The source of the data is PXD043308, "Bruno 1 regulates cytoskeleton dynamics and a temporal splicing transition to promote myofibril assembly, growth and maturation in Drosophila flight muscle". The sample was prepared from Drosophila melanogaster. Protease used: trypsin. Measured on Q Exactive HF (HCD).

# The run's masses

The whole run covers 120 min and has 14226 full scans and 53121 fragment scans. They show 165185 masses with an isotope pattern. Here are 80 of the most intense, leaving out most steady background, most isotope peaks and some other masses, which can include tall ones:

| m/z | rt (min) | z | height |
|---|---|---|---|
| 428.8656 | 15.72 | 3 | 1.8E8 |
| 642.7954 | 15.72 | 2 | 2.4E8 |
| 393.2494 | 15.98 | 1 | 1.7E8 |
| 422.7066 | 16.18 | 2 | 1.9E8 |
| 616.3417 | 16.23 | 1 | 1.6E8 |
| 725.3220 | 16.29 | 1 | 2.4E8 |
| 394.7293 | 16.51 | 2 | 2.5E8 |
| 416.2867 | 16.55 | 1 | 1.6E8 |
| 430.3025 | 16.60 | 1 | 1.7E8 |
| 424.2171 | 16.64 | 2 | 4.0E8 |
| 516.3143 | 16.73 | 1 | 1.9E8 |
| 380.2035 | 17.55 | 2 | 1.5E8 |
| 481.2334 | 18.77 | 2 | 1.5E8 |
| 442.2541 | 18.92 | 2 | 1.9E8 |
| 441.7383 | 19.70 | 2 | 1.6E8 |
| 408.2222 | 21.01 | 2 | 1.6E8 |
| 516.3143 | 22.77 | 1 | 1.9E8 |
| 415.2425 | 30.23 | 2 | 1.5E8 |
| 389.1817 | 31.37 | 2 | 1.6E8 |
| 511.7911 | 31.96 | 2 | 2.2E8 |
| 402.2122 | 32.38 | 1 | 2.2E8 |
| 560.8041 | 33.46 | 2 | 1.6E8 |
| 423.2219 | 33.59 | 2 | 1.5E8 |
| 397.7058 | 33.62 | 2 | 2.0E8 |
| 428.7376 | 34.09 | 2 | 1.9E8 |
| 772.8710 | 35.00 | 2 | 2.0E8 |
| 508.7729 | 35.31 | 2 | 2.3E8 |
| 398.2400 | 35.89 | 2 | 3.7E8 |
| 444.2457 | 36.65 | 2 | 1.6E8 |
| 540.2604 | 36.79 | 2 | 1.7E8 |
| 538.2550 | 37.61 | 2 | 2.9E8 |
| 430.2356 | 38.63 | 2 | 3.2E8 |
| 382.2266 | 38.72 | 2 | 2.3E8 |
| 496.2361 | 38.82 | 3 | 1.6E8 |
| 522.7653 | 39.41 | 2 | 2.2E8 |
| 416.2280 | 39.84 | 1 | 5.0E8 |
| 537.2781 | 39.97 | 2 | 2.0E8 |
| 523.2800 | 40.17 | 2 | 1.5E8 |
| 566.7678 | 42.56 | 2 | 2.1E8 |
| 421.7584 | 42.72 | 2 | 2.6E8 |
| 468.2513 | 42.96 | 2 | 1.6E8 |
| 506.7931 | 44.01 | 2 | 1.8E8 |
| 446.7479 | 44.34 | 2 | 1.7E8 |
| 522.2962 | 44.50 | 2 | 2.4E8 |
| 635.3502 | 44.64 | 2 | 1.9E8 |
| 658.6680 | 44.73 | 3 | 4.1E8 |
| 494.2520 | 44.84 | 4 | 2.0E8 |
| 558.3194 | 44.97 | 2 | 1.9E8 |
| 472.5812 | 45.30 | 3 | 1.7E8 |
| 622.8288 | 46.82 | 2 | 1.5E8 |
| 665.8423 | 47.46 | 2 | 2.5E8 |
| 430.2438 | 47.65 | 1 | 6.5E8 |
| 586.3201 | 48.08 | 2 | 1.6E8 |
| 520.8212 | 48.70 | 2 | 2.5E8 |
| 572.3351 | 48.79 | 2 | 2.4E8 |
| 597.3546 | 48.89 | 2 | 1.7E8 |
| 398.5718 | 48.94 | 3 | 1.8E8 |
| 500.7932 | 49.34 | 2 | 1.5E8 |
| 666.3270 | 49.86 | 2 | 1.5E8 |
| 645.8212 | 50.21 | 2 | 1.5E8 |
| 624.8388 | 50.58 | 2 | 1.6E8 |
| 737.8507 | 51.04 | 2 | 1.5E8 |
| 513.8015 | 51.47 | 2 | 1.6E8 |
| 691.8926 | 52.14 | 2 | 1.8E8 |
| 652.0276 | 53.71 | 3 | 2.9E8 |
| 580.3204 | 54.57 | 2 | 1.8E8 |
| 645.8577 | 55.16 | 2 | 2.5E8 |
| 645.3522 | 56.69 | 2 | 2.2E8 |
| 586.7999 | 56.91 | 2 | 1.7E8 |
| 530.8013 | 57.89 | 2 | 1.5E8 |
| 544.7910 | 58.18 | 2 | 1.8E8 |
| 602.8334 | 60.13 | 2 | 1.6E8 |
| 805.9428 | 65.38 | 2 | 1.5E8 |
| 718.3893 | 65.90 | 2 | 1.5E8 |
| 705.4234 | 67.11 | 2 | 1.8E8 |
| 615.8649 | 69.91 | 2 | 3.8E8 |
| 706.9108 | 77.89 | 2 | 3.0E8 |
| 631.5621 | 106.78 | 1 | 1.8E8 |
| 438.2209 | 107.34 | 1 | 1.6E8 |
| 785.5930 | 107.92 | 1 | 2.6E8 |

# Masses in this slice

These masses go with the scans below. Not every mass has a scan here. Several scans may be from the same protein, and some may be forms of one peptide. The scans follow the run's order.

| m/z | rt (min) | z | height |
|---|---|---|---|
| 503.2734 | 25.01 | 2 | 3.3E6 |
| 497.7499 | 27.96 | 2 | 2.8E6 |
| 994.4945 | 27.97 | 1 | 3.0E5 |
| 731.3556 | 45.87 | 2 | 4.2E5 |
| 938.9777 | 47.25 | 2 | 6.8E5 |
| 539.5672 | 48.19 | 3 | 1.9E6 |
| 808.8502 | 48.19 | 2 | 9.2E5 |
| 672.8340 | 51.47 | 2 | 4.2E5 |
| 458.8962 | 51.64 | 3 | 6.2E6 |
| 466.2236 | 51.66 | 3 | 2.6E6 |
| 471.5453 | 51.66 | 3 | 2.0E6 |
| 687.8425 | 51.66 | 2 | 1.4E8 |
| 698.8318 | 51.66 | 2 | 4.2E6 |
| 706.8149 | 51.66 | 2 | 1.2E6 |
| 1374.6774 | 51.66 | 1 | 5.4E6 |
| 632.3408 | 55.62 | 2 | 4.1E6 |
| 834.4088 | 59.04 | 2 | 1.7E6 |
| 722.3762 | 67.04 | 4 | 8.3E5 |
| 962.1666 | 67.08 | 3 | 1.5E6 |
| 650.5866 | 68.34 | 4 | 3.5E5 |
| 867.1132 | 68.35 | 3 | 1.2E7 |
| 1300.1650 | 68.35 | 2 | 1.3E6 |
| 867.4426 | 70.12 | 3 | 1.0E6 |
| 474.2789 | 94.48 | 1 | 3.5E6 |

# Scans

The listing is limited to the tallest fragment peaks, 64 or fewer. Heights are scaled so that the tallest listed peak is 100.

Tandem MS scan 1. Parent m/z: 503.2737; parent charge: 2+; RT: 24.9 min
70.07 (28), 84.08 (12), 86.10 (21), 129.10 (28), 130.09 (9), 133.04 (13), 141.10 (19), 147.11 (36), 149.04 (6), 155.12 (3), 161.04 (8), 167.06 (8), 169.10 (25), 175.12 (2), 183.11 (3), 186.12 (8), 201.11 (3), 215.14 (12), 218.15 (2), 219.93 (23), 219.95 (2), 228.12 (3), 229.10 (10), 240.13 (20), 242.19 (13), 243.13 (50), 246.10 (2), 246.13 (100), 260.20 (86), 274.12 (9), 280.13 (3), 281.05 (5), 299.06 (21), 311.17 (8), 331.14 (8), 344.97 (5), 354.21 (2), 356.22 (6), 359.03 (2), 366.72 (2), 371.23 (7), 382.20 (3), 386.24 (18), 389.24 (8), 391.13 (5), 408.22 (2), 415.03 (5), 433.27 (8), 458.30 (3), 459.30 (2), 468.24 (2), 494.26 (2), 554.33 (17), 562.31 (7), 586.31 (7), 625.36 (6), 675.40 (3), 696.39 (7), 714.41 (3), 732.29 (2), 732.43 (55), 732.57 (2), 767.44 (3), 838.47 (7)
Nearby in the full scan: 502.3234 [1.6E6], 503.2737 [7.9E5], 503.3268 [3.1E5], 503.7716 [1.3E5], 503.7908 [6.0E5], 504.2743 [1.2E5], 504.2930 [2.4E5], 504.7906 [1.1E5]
Possible peptides:
- C[Carbamidomethyl]IGLEK[Carbamidomethyl]TK	likely, 70%
- something else	unlikely, 30%
Assignments:
84.08	imm. K-NH3
86.10	imm. L/I
129.10	y1-H2O
130.09	y1-NH3
133.04	a1
147.11	y1
246.13	a2
274.12	b2
331.14	b3
366.72	y6^2
433.27	y3
494.26	p-H2O^2
562.31	y4
675.40	y5
714.41	y6-H2O
732.43	y6

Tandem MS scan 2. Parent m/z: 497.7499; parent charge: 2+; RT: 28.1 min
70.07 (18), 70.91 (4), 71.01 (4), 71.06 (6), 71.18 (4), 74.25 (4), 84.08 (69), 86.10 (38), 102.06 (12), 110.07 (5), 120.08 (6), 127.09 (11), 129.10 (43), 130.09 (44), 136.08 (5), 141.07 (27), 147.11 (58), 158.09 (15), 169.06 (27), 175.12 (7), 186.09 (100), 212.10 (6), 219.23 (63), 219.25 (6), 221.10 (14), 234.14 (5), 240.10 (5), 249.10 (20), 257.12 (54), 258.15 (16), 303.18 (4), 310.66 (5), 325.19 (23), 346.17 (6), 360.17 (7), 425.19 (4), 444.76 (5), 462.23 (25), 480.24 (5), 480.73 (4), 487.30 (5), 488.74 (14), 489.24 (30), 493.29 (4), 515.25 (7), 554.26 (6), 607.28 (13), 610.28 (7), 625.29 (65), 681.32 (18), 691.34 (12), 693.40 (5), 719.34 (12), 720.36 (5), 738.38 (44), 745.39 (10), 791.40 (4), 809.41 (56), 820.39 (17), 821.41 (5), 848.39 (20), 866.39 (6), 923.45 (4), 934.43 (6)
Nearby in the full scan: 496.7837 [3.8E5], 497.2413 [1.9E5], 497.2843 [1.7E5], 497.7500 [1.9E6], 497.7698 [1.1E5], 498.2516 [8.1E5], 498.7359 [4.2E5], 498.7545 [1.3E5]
Possible peptides:
- ANAIANAAEK + a sodium ion in place of a proton (+21.982 Da) (site open)	probable, 90%
Assignments:
84.08	imm. K-NH3
86.10	imm. L/I
129.10	y1-H2O
130.09	y1-NH3
147.11	y1
158.09	a2
169.06	b2-NH3
186.09	b2
240.10	b3-NH3
257.12	b3
462.23	y9^2
488.74	p-H2O^2
489.24	p-NH3^2
554.26	y5
607.28	y6-H2O
625.29	y6
720.36	y7-H2O
738.38	y7
791.40	y8-H2O
809.41	y8
820.39	a9
848.39	b9

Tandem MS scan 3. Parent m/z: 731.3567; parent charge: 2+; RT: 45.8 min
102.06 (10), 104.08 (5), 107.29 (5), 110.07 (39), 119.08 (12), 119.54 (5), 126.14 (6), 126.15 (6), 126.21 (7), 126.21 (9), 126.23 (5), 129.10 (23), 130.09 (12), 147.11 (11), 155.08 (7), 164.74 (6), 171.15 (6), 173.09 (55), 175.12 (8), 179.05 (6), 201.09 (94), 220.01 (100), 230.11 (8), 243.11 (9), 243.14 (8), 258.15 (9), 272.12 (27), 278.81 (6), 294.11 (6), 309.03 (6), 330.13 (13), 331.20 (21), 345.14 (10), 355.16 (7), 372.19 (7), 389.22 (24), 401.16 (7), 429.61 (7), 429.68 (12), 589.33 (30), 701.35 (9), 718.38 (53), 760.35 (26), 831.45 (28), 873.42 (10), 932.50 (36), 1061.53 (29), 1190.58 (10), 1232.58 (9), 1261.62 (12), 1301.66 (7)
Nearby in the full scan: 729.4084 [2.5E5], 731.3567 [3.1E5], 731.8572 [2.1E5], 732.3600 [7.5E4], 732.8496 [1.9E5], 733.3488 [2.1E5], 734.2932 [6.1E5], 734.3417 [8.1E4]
Possible peptides:
- AEAEETIESLNQK	confident, 99%
Assignments:
102.06	imm. E
129.10	y1-H2O
130.09	y1-NH3
147.11	y1
173.09	a2
201.09	b2
243.11	internal NQ
243.14	internal IE
258.15	y2-NH3
272.12	b3
330.13	internal EAE
372.19	y3-NH3
389.22	y3
401.16	b4
589.33	y5
701.35	y6-NH3
718.38	y6
831.45	y7
932.50	y8
1061.53	y9
1190.58	y10
1261.62	y11

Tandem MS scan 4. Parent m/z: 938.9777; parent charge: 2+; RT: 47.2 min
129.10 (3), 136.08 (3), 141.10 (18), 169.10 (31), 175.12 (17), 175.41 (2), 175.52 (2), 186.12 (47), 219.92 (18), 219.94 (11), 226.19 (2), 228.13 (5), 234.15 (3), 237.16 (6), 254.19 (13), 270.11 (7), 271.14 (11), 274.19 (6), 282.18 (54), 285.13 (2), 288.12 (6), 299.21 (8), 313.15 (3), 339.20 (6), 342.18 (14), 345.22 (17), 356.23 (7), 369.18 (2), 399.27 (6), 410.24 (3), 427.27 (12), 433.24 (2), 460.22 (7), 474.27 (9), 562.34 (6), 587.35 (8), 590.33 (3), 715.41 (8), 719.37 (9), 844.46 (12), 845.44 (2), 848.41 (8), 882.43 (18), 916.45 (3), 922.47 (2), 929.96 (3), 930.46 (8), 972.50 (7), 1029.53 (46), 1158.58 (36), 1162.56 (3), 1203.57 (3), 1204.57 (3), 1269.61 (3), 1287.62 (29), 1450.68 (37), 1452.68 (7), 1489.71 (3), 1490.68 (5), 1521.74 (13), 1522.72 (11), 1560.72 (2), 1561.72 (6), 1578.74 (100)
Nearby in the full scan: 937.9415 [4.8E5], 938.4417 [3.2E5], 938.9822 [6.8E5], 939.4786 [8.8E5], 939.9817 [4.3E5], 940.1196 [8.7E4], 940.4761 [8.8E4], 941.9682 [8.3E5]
Possible peptides:
- LK[Carbamidomethyl]GAYEEGQEQLEAVR	likely, 75%
- something else	unlikely, 25%
Assignments:
136.08	imm. Y
175.12	y1
274.19	y2
282.18	b2-NH3
299.21	b2
339.20	b3-NH3
345.22	y3
356.23	b3
399.27	a4
410.24	b4-NH3
427.27	b4
474.27	y4
562.34	a5
587.35	y5
590.33	b5
715.41	y6
719.37	b6
848.41	b7
882.43	y15^2
929.96	p-H2O^2
930.46	p-NH3^2
1029.53	y9
1158.58	y10
1269.61	y11-H2O
1287.62	y11
1450.68	y12
1521.74	y13
1560.72	y14-H2O
1561.72	y14-NH3
1578.74	y14

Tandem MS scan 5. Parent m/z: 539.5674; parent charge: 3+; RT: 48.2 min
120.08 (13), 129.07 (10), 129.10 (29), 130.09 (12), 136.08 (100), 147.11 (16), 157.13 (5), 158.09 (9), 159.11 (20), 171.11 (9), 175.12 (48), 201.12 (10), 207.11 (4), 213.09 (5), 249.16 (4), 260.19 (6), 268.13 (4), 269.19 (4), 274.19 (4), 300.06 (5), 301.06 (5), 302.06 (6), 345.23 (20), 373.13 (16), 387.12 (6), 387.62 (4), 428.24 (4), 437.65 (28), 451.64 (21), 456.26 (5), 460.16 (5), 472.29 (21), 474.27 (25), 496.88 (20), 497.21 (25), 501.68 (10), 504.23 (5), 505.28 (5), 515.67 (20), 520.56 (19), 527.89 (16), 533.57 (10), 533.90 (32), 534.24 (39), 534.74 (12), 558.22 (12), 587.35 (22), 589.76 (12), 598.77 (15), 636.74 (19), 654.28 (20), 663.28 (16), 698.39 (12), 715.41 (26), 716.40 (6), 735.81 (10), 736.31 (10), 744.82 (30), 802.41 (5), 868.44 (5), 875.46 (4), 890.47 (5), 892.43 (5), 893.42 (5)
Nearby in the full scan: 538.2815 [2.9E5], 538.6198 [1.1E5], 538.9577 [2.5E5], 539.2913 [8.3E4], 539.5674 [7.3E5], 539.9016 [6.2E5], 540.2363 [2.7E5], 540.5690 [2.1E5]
Possible peptides:
- GAYEEGQEQLEAVR + a calcium ion in place of two protons (+37.947 Da) (site open)	probable, 90%
Assignments:
129.07	b2
136.08	imm. Y
158.09	y1-NH3
171.11	internal AV
175.12	y1
274.19	y2
345.23	y3
456.26	y4-H2O
474.27	y4
496.88	y12^3
497.21	y8-NH3^2
520.56	y13^3
533.57	p-H2O^3
533.90	p-NH3^3
534.24	y9^2
587.35	y5
589.76	y10-H2O^2
598.77	y10^2
654.28	y11-H2O^2
663.28	y11^2
698.39	y6-NH3
715.41	y6
735.81	y12-H2O^2
736.31	y12-NH3^2
744.82	y12^2

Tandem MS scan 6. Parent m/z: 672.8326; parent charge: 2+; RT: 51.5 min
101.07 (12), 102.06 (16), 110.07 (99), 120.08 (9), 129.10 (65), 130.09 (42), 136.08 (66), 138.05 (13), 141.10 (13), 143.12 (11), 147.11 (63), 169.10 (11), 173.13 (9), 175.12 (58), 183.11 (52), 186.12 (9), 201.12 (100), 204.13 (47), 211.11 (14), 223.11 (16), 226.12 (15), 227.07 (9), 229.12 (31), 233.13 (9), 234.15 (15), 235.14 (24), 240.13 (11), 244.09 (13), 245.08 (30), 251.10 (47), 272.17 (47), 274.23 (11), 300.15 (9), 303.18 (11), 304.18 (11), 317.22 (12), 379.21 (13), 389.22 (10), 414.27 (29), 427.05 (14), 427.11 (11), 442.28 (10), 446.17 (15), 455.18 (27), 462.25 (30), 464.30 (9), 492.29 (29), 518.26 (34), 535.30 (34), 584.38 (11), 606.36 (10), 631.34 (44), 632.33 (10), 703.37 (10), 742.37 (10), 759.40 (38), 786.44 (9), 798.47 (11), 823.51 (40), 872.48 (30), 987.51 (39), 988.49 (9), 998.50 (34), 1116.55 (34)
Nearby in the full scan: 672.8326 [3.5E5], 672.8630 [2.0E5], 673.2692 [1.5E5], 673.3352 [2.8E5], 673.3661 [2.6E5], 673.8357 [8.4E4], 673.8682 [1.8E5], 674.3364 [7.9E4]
Possible peptides:
- EVEDLQLEVDR	confident, 99%
Assignments:
101.07	imm. Q
102.06	a1
175.12	y1
201.12	a2
211.11	b2-H2O
229.12	b2
389.22	y3
455.18	b4-H2O
518.26	y4
631.34	y5
742.37	y6-NH3
759.40	y6
872.48	y7
987.51	y8
1116.55	y9

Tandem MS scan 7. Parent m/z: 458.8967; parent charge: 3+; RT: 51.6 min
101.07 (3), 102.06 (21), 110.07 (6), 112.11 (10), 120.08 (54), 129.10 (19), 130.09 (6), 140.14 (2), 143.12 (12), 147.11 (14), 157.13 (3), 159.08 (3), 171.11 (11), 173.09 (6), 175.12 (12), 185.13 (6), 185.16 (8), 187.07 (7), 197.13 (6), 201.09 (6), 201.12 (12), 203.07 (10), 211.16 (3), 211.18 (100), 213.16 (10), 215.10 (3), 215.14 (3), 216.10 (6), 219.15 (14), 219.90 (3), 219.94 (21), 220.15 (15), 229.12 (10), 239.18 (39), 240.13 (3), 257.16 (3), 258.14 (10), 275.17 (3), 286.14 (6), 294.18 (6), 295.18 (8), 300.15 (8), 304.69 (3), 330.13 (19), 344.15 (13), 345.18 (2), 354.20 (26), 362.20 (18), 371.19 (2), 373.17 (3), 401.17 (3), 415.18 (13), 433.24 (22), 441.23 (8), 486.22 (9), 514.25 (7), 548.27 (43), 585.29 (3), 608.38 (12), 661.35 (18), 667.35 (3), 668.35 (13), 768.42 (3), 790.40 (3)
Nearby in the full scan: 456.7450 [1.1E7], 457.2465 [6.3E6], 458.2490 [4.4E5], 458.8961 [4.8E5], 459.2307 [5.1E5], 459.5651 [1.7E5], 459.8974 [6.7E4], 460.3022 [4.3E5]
Possible peptides:
- VDDLAAELDASQK	confident, 99%
Assignments:
101.07	imm. Q
102.06	imm. E
129.10	y1-H2O
130.09	y1-NH3
147.11	y1
173.09	y3-NH3^2
215.10	b2
257.16	y2-H2O
258.14	y2-NH3
275.17	y2
300.15	internal DLA
330.13	b3
344.15	internal DDL
345.18	y3-NH3
362.20	y3
371.19	internal DLAA
433.24	y4
514.25	b5
548.27	y5
585.29	b6
661.35	y6
790.40	y7

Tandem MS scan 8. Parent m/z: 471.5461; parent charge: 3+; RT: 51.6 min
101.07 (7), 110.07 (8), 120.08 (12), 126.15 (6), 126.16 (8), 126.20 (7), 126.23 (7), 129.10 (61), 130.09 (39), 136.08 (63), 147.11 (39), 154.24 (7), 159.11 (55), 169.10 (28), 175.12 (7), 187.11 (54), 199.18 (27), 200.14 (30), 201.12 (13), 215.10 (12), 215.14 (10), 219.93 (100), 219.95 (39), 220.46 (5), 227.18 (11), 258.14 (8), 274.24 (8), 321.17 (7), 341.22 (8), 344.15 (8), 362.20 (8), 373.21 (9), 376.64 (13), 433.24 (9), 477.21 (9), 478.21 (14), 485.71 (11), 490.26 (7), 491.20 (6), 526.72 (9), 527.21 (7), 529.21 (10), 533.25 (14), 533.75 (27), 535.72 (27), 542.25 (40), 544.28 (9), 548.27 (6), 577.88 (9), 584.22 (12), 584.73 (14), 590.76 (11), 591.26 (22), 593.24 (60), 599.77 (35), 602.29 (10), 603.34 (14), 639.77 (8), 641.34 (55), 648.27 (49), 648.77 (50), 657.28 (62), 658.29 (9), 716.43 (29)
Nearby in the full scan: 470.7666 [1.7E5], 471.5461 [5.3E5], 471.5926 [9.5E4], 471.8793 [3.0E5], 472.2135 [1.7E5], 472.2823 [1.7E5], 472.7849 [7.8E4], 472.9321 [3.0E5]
Relative to scan 7, the neutral mass is about 37.95 Da heavier. The peaks in common include scan 7's b2, y1, y3, y4 and y5.
Possible peptides:
- VDDLAAELDASQK plus a calcium ion in place of two protons (+37.947 Da), site not determined	probable, 90%
Assignments:
101.07	imm. Q
129.10	y1-H2O
130.09	y1-NH3
147.11	y1
187.11	a2
215.10	b2
258.14	y2-NH3
344.15	internal DDL
362.20	y3
433.24	y4
477.21	y9-NH3^2
485.71	y9^2
533.25	y10-H2O^2
533.75	y10-NH3^2
542.25	y10^2
548.27	y5
590.76	y11-H2O^2
591.26	y11-NH3^2
599.77	y11^2
648.27	y12-H2O^2
648.77	y12-NH3^2
657.28	y12^2

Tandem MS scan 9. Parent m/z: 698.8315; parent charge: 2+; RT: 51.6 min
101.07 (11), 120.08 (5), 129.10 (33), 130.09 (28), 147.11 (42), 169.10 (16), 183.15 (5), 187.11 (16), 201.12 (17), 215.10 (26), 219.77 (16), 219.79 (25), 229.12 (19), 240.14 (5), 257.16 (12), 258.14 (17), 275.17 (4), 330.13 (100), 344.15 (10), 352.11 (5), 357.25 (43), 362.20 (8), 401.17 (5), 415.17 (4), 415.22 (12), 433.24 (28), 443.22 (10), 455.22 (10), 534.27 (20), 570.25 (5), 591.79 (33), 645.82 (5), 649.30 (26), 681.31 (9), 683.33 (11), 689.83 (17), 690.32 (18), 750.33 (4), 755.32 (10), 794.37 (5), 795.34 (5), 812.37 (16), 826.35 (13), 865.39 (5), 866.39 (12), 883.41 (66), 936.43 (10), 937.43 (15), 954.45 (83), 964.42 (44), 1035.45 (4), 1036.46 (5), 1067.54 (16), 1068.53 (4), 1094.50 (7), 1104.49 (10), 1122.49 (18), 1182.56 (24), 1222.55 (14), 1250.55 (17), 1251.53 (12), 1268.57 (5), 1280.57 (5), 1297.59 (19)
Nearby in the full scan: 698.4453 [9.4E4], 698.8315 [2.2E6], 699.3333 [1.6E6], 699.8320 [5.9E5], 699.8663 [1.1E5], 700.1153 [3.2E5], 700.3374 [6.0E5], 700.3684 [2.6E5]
Against scan 7, this peptide measures about 21.98 Da heavier. Shared peaks include scan 7's b2, b3, y1, y2, y3 and y4. Shifted by that mass: scan 7's y5 to 570.25, y6 to 683.33.
Possible peptides:
- VDDLAAELDASQK and a sodium ion in place of a proton (+21.982 Da), position not fixed by the fragments	probable, 90%
Assignments:
101.07	imm. Q
129.10	y1-H2O
130.09	y1-NH3
147.11	y1
187.11	a2
201.12	internal DL-CO
215.10	b2
229.12	internal DL
257.16	y2-H2O
258.14	y2-NH3
275.17	y2
330.13	b3
344.15	internal DDL
362.20	y3
415.22	a4
433.24	y4
443.22	b4
534.27	y10^2
570.25	y5
591.79	y11^2
649.30	y12^2
683.33	y6
689.83	p-H2O^2
690.32	p-NH3^2
794.37	y7-H2O
795.34	y7-NH3
865.39	y8-H2O
866.39	y8-NH3
883.41	y8
936.43	y9-H2O
937.43	y9-NH3
954.45	y9
964.42	b9
1035.45	b10
1036.46	b10 iso1
1067.54	y10
1094.50	a11
1104.49	b11-H2O
1122.49	b11
1182.56	y11
1222.55	a12
1250.55	b12
1280.57	y12-NH3
1297.59	y12

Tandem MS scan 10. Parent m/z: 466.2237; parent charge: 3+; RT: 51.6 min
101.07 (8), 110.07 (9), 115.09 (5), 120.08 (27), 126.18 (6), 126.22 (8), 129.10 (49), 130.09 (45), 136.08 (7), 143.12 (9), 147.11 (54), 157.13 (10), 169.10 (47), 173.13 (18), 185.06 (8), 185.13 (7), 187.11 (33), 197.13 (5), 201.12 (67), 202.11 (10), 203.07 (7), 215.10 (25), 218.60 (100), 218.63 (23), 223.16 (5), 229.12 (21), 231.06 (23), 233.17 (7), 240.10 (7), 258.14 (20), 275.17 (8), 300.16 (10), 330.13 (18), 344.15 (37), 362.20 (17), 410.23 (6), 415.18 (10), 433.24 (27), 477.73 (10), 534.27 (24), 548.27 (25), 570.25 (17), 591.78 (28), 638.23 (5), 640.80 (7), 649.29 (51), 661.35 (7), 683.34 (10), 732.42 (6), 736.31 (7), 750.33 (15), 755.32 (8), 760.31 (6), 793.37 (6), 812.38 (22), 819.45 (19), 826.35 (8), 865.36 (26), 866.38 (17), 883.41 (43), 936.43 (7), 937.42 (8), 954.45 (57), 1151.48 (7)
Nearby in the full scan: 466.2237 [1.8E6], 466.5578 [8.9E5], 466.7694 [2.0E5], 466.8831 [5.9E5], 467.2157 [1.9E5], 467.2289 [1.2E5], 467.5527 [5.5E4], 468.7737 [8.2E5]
Same neutral mass as scan 9, at another charge and at about the same time. A modification may sit on another residue here, which would move the fragments between the two sites. Recurring here: scan 9's y2, y3, y4, y8, y9, y10^2, y11^2 and y12^2.
Possible peptides:
- VDDLAAELDASQK, carrying a sodium ion in place of a proton (+21.982 Da) at an undetermined site	probable, 90%
Assignments:
101.07	imm. Q
129.10	y1-H2O
130.09	y1-NH3
147.11	y1
157.13	internal LA-CO
185.13	internal LA
187.11	a2
201.12	internal DL-CO
203.07	internal DD-CO
215.10	b2
229.12	internal DL
231.06	internal DD
258.14	y2-NH3
275.17	y2
300.16	internal DLA
330.13	b3
344.15	internal DDL
362.20	y3
415.18	internal DDLA
433.24	y4
477.73	y9^2
534.27	y10^2
548.27	y5
591.78	y11^2
649.29	y12^2
661.35	y6
736.31	b7
812.38	y7
866.38	y8-NH3
883.41	y8
936.43	y9-H2O
937.42	y9-NH3
954.45	y9

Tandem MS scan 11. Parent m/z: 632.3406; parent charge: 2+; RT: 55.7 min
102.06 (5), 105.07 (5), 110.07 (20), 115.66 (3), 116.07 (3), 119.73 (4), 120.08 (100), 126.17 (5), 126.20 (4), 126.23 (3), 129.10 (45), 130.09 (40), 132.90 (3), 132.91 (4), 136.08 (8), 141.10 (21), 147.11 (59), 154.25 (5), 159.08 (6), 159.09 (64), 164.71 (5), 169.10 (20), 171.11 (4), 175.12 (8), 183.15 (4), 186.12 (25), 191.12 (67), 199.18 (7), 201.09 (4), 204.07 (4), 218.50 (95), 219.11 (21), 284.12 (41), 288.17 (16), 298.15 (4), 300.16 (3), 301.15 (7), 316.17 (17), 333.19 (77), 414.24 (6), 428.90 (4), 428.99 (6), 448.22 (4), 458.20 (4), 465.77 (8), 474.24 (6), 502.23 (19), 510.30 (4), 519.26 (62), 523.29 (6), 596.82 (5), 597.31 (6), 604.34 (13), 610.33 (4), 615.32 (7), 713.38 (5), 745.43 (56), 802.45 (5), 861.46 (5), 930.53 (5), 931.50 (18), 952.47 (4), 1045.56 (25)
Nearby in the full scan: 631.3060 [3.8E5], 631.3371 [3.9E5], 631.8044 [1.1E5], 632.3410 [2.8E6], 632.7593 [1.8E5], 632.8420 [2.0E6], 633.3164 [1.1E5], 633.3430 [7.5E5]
Possible peptides:
- AFDK[Carbamidomethyl]IIGEWK	likely, 75%
- something else	unlikely, 25%
Assignments:
102.06	imm. E
120.08	imm. F
129.10	y1-H2O
130.09	y1-NH3
147.11	y1
159.09	imm. W
171.11	internal IG
191.12	a2
219.11	b2
301.15	internal DK[Carbamidomethyl]
316.17	y2-NH3
333.19	y2
414.24	internal DK[Carbamidomethyl]I
448.22	internal FDK[Carbamidomethyl]
465.77	y7^2
502.23	b4-NH3
519.26	b4
523.29	y8^2
596.82	y9^2
615.32	b5-NH3
745.43	b6
802.45	b7
930.53	y7

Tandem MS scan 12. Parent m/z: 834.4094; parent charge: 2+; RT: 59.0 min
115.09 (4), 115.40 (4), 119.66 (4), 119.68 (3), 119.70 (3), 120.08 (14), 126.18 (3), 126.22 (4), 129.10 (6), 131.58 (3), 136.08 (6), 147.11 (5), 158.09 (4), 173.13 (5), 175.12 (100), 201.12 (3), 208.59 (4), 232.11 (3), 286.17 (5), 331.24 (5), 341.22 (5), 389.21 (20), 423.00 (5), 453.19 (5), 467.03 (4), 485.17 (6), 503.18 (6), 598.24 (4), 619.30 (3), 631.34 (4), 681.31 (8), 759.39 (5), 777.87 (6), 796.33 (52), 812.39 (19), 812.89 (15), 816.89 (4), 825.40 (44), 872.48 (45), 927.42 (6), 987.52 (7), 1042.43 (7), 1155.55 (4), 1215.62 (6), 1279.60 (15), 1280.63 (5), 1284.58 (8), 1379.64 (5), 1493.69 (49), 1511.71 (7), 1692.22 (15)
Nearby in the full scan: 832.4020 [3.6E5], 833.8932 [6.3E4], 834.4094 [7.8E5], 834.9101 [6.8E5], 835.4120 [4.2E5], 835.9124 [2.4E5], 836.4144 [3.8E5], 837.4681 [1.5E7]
Relative to scan 6, the neutral mass is about 323.15 Da heavier. Recurring here: scan 6's y1, y3, y5, y6, y7 and y8.
Possible peptides:
- LSTEVEDLQLEVDR, carrying a sodium ion in place of a proton (+21.982 Da) at an undetermined site	probable, 90%
Assignments:
158.09	y1-NH3
173.13	a2
175.12	y1
201.12	b2
389.21	y3
453.19	b4
631.34	y5
681.31	b6
759.39	y6
777.87	y13^2
796.33	b7
825.40	p-H2O^2
872.48	y7
987.52	y8
1215.62	y10
1279.60	b11
1493.69	b13

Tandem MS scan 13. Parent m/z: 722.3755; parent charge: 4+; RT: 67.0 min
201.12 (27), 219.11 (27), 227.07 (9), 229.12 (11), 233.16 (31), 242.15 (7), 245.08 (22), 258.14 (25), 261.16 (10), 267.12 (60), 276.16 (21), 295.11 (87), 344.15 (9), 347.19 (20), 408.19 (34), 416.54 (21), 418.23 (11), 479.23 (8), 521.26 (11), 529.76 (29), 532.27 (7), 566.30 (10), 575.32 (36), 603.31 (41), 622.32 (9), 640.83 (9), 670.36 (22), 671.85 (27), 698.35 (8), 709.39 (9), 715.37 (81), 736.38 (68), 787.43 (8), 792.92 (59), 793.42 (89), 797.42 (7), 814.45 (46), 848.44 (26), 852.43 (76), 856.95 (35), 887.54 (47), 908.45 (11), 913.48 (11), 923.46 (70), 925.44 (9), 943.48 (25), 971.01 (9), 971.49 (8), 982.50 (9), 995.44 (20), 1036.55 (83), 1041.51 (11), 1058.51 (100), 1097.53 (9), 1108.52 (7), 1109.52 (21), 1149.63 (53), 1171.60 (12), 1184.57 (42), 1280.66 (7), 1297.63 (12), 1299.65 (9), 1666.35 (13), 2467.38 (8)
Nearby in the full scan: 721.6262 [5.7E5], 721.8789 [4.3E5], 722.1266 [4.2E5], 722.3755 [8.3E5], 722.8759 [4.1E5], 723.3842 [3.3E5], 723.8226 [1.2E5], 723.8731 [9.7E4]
Possible peptides:
- QRLSTEVEDLQLEVDRANAIANAAEK with an M+3 precursor	confident, 98%
Assignments:
201.12	internal LS
227.07	internal ED-H2O
229.12	internal EV
242.15	internal LQ
245.08	internal ED
258.14	y2-H2O
276.16	y2
344.15	internal VED
347.19	y3
418.23	y4
529.76	b9^2
532.27	y5
603.31	y6
622.32	y12^2
671.85	y13^2
698.35	b6-NH3
715.37	b6
736.38	y14^2
787.43	y8
792.92	y15^2
793.42	y15^2 iso1
797.42	b7-NH3
814.45	b7
848.44	y16-NH3^2
856.95	y16^2
913.48	y17^2
943.48	b8
971.01	y18^2
1058.51	b9
1171.60	b10
1299.65	b11

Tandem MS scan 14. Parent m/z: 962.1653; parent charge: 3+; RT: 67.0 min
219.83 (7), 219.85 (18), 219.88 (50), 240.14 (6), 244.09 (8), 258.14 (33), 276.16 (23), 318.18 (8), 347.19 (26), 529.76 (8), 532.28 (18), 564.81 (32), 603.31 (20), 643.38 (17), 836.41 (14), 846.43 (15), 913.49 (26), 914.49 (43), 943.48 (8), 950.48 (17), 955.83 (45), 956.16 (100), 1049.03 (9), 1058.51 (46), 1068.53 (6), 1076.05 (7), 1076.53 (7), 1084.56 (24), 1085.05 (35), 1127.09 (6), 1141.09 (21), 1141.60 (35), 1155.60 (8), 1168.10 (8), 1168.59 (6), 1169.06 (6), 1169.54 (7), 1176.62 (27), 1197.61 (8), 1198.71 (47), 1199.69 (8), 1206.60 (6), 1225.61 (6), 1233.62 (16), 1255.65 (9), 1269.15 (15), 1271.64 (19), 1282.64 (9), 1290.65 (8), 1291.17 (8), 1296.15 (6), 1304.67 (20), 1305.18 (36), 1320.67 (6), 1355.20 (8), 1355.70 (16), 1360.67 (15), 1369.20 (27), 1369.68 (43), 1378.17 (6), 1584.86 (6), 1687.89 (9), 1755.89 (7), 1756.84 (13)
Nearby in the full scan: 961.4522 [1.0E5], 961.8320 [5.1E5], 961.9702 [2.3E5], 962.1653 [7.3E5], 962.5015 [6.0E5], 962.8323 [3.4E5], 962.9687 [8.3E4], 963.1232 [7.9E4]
Possible peptides:
- QRLSTEVEDLQLEVDRANAIANAAEK with an M+1 precursor	confident, 99%
Assignments:
258.14	y2-H2O
276.16	y2
347.19	y3
529.76	b9^2
532.28	y5
564.81	y11^2
603.31	y6
913.49	y17^2
943.48	b8
955.83	p-H2O^3
956.16	p-NH3^3
1049.03	b18^2
1058.51	b9
1076.05	b19-NH3^2
1076.53	y20-NH3^2
1084.56	b19^2
1085.05	y20^2
1141.09	b20^2
1141.60	b20^2 iso1
1168.10	b21-NH3^2
1176.62	b21^2
1225.61	y12-H2O
1233.62	b22^2
1269.15	b23^2
1282.64	b11-NH3
1291.17	y24-H2O^2
1296.15	b24-NH3^2
1304.67	b24^2
1305.18	b24^2 iso1
1360.67	b25-NH3^2
1369.20	b25^2
1369.68	y25-NH3^2
1584.86	y15
1755.89	b15

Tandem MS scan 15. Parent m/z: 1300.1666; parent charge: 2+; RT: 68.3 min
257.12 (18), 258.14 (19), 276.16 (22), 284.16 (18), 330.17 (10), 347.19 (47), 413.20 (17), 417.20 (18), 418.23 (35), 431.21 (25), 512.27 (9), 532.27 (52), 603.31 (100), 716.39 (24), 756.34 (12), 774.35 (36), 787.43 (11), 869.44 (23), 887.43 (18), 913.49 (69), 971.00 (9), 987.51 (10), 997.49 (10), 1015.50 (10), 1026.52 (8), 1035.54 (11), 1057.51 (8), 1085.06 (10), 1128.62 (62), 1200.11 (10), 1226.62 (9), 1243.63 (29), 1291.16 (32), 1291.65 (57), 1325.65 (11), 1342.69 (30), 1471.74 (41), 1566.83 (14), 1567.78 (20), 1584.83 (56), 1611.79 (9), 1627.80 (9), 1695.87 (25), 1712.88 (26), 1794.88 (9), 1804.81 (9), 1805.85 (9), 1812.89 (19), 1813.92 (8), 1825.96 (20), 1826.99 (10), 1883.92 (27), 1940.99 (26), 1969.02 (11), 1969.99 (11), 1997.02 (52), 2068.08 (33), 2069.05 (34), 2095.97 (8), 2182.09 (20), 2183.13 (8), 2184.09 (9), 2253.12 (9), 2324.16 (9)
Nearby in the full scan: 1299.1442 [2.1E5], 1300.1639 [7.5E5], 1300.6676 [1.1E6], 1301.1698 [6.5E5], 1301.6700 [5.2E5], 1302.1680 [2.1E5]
Possible peptides:
- LSTEVEDLQLEVDRANAIANAAEK	confident, 99%
Assignments:
257.12	internal ANA
258.14	y2-H2O
276.16	y2
284.16	b3-H2O
330.17	y3-NH3
347.19	y3
413.20	b4-H2O
417.20	internal STEV
418.23	y4
431.21	b4
512.27	b5-H2O
532.27	y5
603.31	y6
716.39	y7
756.34	b7-H2O
774.35	b7
787.43	y8
869.44	b8-H2O
887.43	b8
913.49	y17^2
971.00	y18^2
997.49	b9-H2O
1015.50	b9
1026.52	y19-H2O^2
1035.54	y19^2
1085.06	y20^2
1128.62	y11
1200.11	y22^2
1226.62	y12-NH3
1243.63	y12
1291.16	p-H2O^2
1291.65	p-NH3^2
1325.65	y13-NH3
1342.69	y13
1471.74	b13
1566.83	y15-H2O
1567.78	y15-NH3
1584.83	y15
1627.80	b14
1695.87	y16-NH3
1712.88	y16
1794.88	b16-H2O
1812.89	b16
1825.96	y17
1883.92	b17
1940.99	y18
1969.02	a18
1997.02	b18
2068.08	b19
2182.09	b20
2253.12	b21
2324.16	b22

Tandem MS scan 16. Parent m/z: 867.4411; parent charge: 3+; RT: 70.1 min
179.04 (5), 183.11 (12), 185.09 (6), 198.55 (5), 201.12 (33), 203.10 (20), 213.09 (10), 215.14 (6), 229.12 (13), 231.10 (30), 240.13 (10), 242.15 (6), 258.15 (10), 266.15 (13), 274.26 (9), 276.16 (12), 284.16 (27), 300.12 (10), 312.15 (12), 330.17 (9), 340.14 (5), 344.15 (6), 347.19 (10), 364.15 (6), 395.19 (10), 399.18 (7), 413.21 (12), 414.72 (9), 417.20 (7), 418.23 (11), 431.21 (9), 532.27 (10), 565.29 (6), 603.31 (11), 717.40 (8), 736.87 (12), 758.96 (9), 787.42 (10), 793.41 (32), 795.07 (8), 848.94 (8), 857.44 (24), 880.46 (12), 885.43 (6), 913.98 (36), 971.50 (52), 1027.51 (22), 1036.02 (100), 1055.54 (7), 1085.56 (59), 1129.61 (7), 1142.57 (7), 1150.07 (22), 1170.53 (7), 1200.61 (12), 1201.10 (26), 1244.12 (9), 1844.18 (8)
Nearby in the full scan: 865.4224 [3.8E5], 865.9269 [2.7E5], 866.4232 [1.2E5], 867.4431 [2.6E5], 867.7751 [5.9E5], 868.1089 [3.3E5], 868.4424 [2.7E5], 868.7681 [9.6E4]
Compared with scan 15, this peptide measures about 0.98 Da heavier. Shared peaks include scan 15's b4, y2, y3, y4, y5, y6 and y8. Moved by the same mass, divided by the ion's charge: scan 15's y11 to 1129.61, y17^2 to 913.98, y18^2 to 971.50, y19^2 to 1036.02, y20^2 to 1085.56.
Possible peptides:
- LSTEVEDLQLEVDRAN[Deamidated]AIANAAEK	probable, 90%
Assignments:
183.11	b2-H2O
201.12	b2
203.10	internal TE-CO
213.09	internal TE-H2O
229.12	internal EV
231.10	internal TE
242.15	internal LQ
258.15	y2-H2O
276.16	y2
284.16	b3-H2O
330.17	y3-NH3
344.15	internal VED
347.19	y3
413.21	b4-H2O
417.20	internal STEV
418.23	y4
431.21	b4
532.27	y5
565.29	y11^2
603.31	y6
736.87	y14^2
787.42	y8
793.41	y15^2
848.94	y16-NH3^2
857.44	y16^2
885.43	y9-NH3
913.98	y17^2
971.50	y18^2
1027.51	y19-NH3^2
1036.02	y19^2
1085.56	y20^2
1129.61	y11
1150.07	y21^2
1200.61	y22^2
1244.12	y23^2

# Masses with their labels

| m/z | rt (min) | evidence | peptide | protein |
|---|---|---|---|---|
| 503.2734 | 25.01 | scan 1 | C[Carbamidomethyl]IGLEK[Carbamidomethyl]TK (uncertain) | Mhc, if the peptide is right |
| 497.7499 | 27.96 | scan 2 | ANAIANAAEK with a sodium ion in place of a proton (+21.982 Da); the site is not settled | Mhc |
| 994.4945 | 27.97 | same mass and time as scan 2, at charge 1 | ANAIANAAEK with a sodium ion in place of a proton (+21.982 Da) (unlocalised) | Mhc |
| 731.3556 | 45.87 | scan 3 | AEAEETIESLNQK | Mhc |
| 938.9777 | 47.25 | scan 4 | LK[Carbamidomethyl]GAYEEGQEQLEAVR (uncertain) | Mhc, if the peptide is right |
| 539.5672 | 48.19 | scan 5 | GAYEEGQEQLEAVR with a calcium ion in place of two protons (+37.947 Da); the site is not settled | Mhc |
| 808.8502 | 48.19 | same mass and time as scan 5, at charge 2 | GAYEEGQEQLEAVR with a calcium ion in place of two protons (+37.947 Da); the site is not settled | Mhc |
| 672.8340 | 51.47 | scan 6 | EVEDLQLEVDR | Mhc |
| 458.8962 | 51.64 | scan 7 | VDDLAAELDASQK | Mhc |
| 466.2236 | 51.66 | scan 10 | VDDLAAELDASQK plus a sodium ion in place of a proton (+21.982 Da), site not determined | Mhc |
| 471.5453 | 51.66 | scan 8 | VDDLAAELDASQK and a calcium ion in place of two protons (+37.947 Da), position not fixed by the fragments | Mhc |
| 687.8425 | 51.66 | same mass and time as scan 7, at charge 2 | VDDLAAELDASQK | Mhc |
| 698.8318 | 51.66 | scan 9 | VDDLAAELDASQK plus a sodium ion in place of a proton (+21.982 Da), site not determined | Mhc |
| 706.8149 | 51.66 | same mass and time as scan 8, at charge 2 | VDDLAAELDASQK with a calcium ion in place of two protons (+37.947 Da); the site is not settled | Mhc |
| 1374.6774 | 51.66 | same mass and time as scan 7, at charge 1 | VDDLAAELDASQK | Mhc |
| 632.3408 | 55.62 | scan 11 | AFDK[Carbamidomethyl]IIGEWK (uncertain) | Mhc, if the peptide is right |
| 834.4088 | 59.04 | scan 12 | LSTEVEDLQLEVDR with a sodium ion in place of a proton (+21.982 Da) (unlocalised) | Mhc |
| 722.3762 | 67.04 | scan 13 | QRLSTEVEDLQLEVDRANAIANAAEK with an M+3 precursor | Mhc |
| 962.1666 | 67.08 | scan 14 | QRLSTEVEDLQLEVDRANAIANAAEK with an M+1 precursor | Mhc |
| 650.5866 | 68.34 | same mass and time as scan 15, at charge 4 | LSTEVEDLQLEVDRANAIANAAEK | Mhc |
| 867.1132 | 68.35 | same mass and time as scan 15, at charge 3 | LSTEVEDLQLEVDRANAIANAAEK | Mhc |
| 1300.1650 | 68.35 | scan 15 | LSTEVEDLQLEVDRANAIANAAEK | Mhc |
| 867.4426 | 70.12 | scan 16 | LSTEVEDLQLEVDRAN[Deamidated]AIANAAEK | Mhc |
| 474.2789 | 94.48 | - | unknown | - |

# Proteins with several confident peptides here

- Scans 2, 3, 5, 6, 7, 8, 9, 10, 12, 13, 14, 15 and 16: 8 peptides of Myosin heavy chain, muscle (Mhc, P05661). These scans cover residues 1397-1409, 1418-1443, 1459-1471 and 1485-1498 of its 1962 residues. Scans 1, 4 and 11 may belong here too.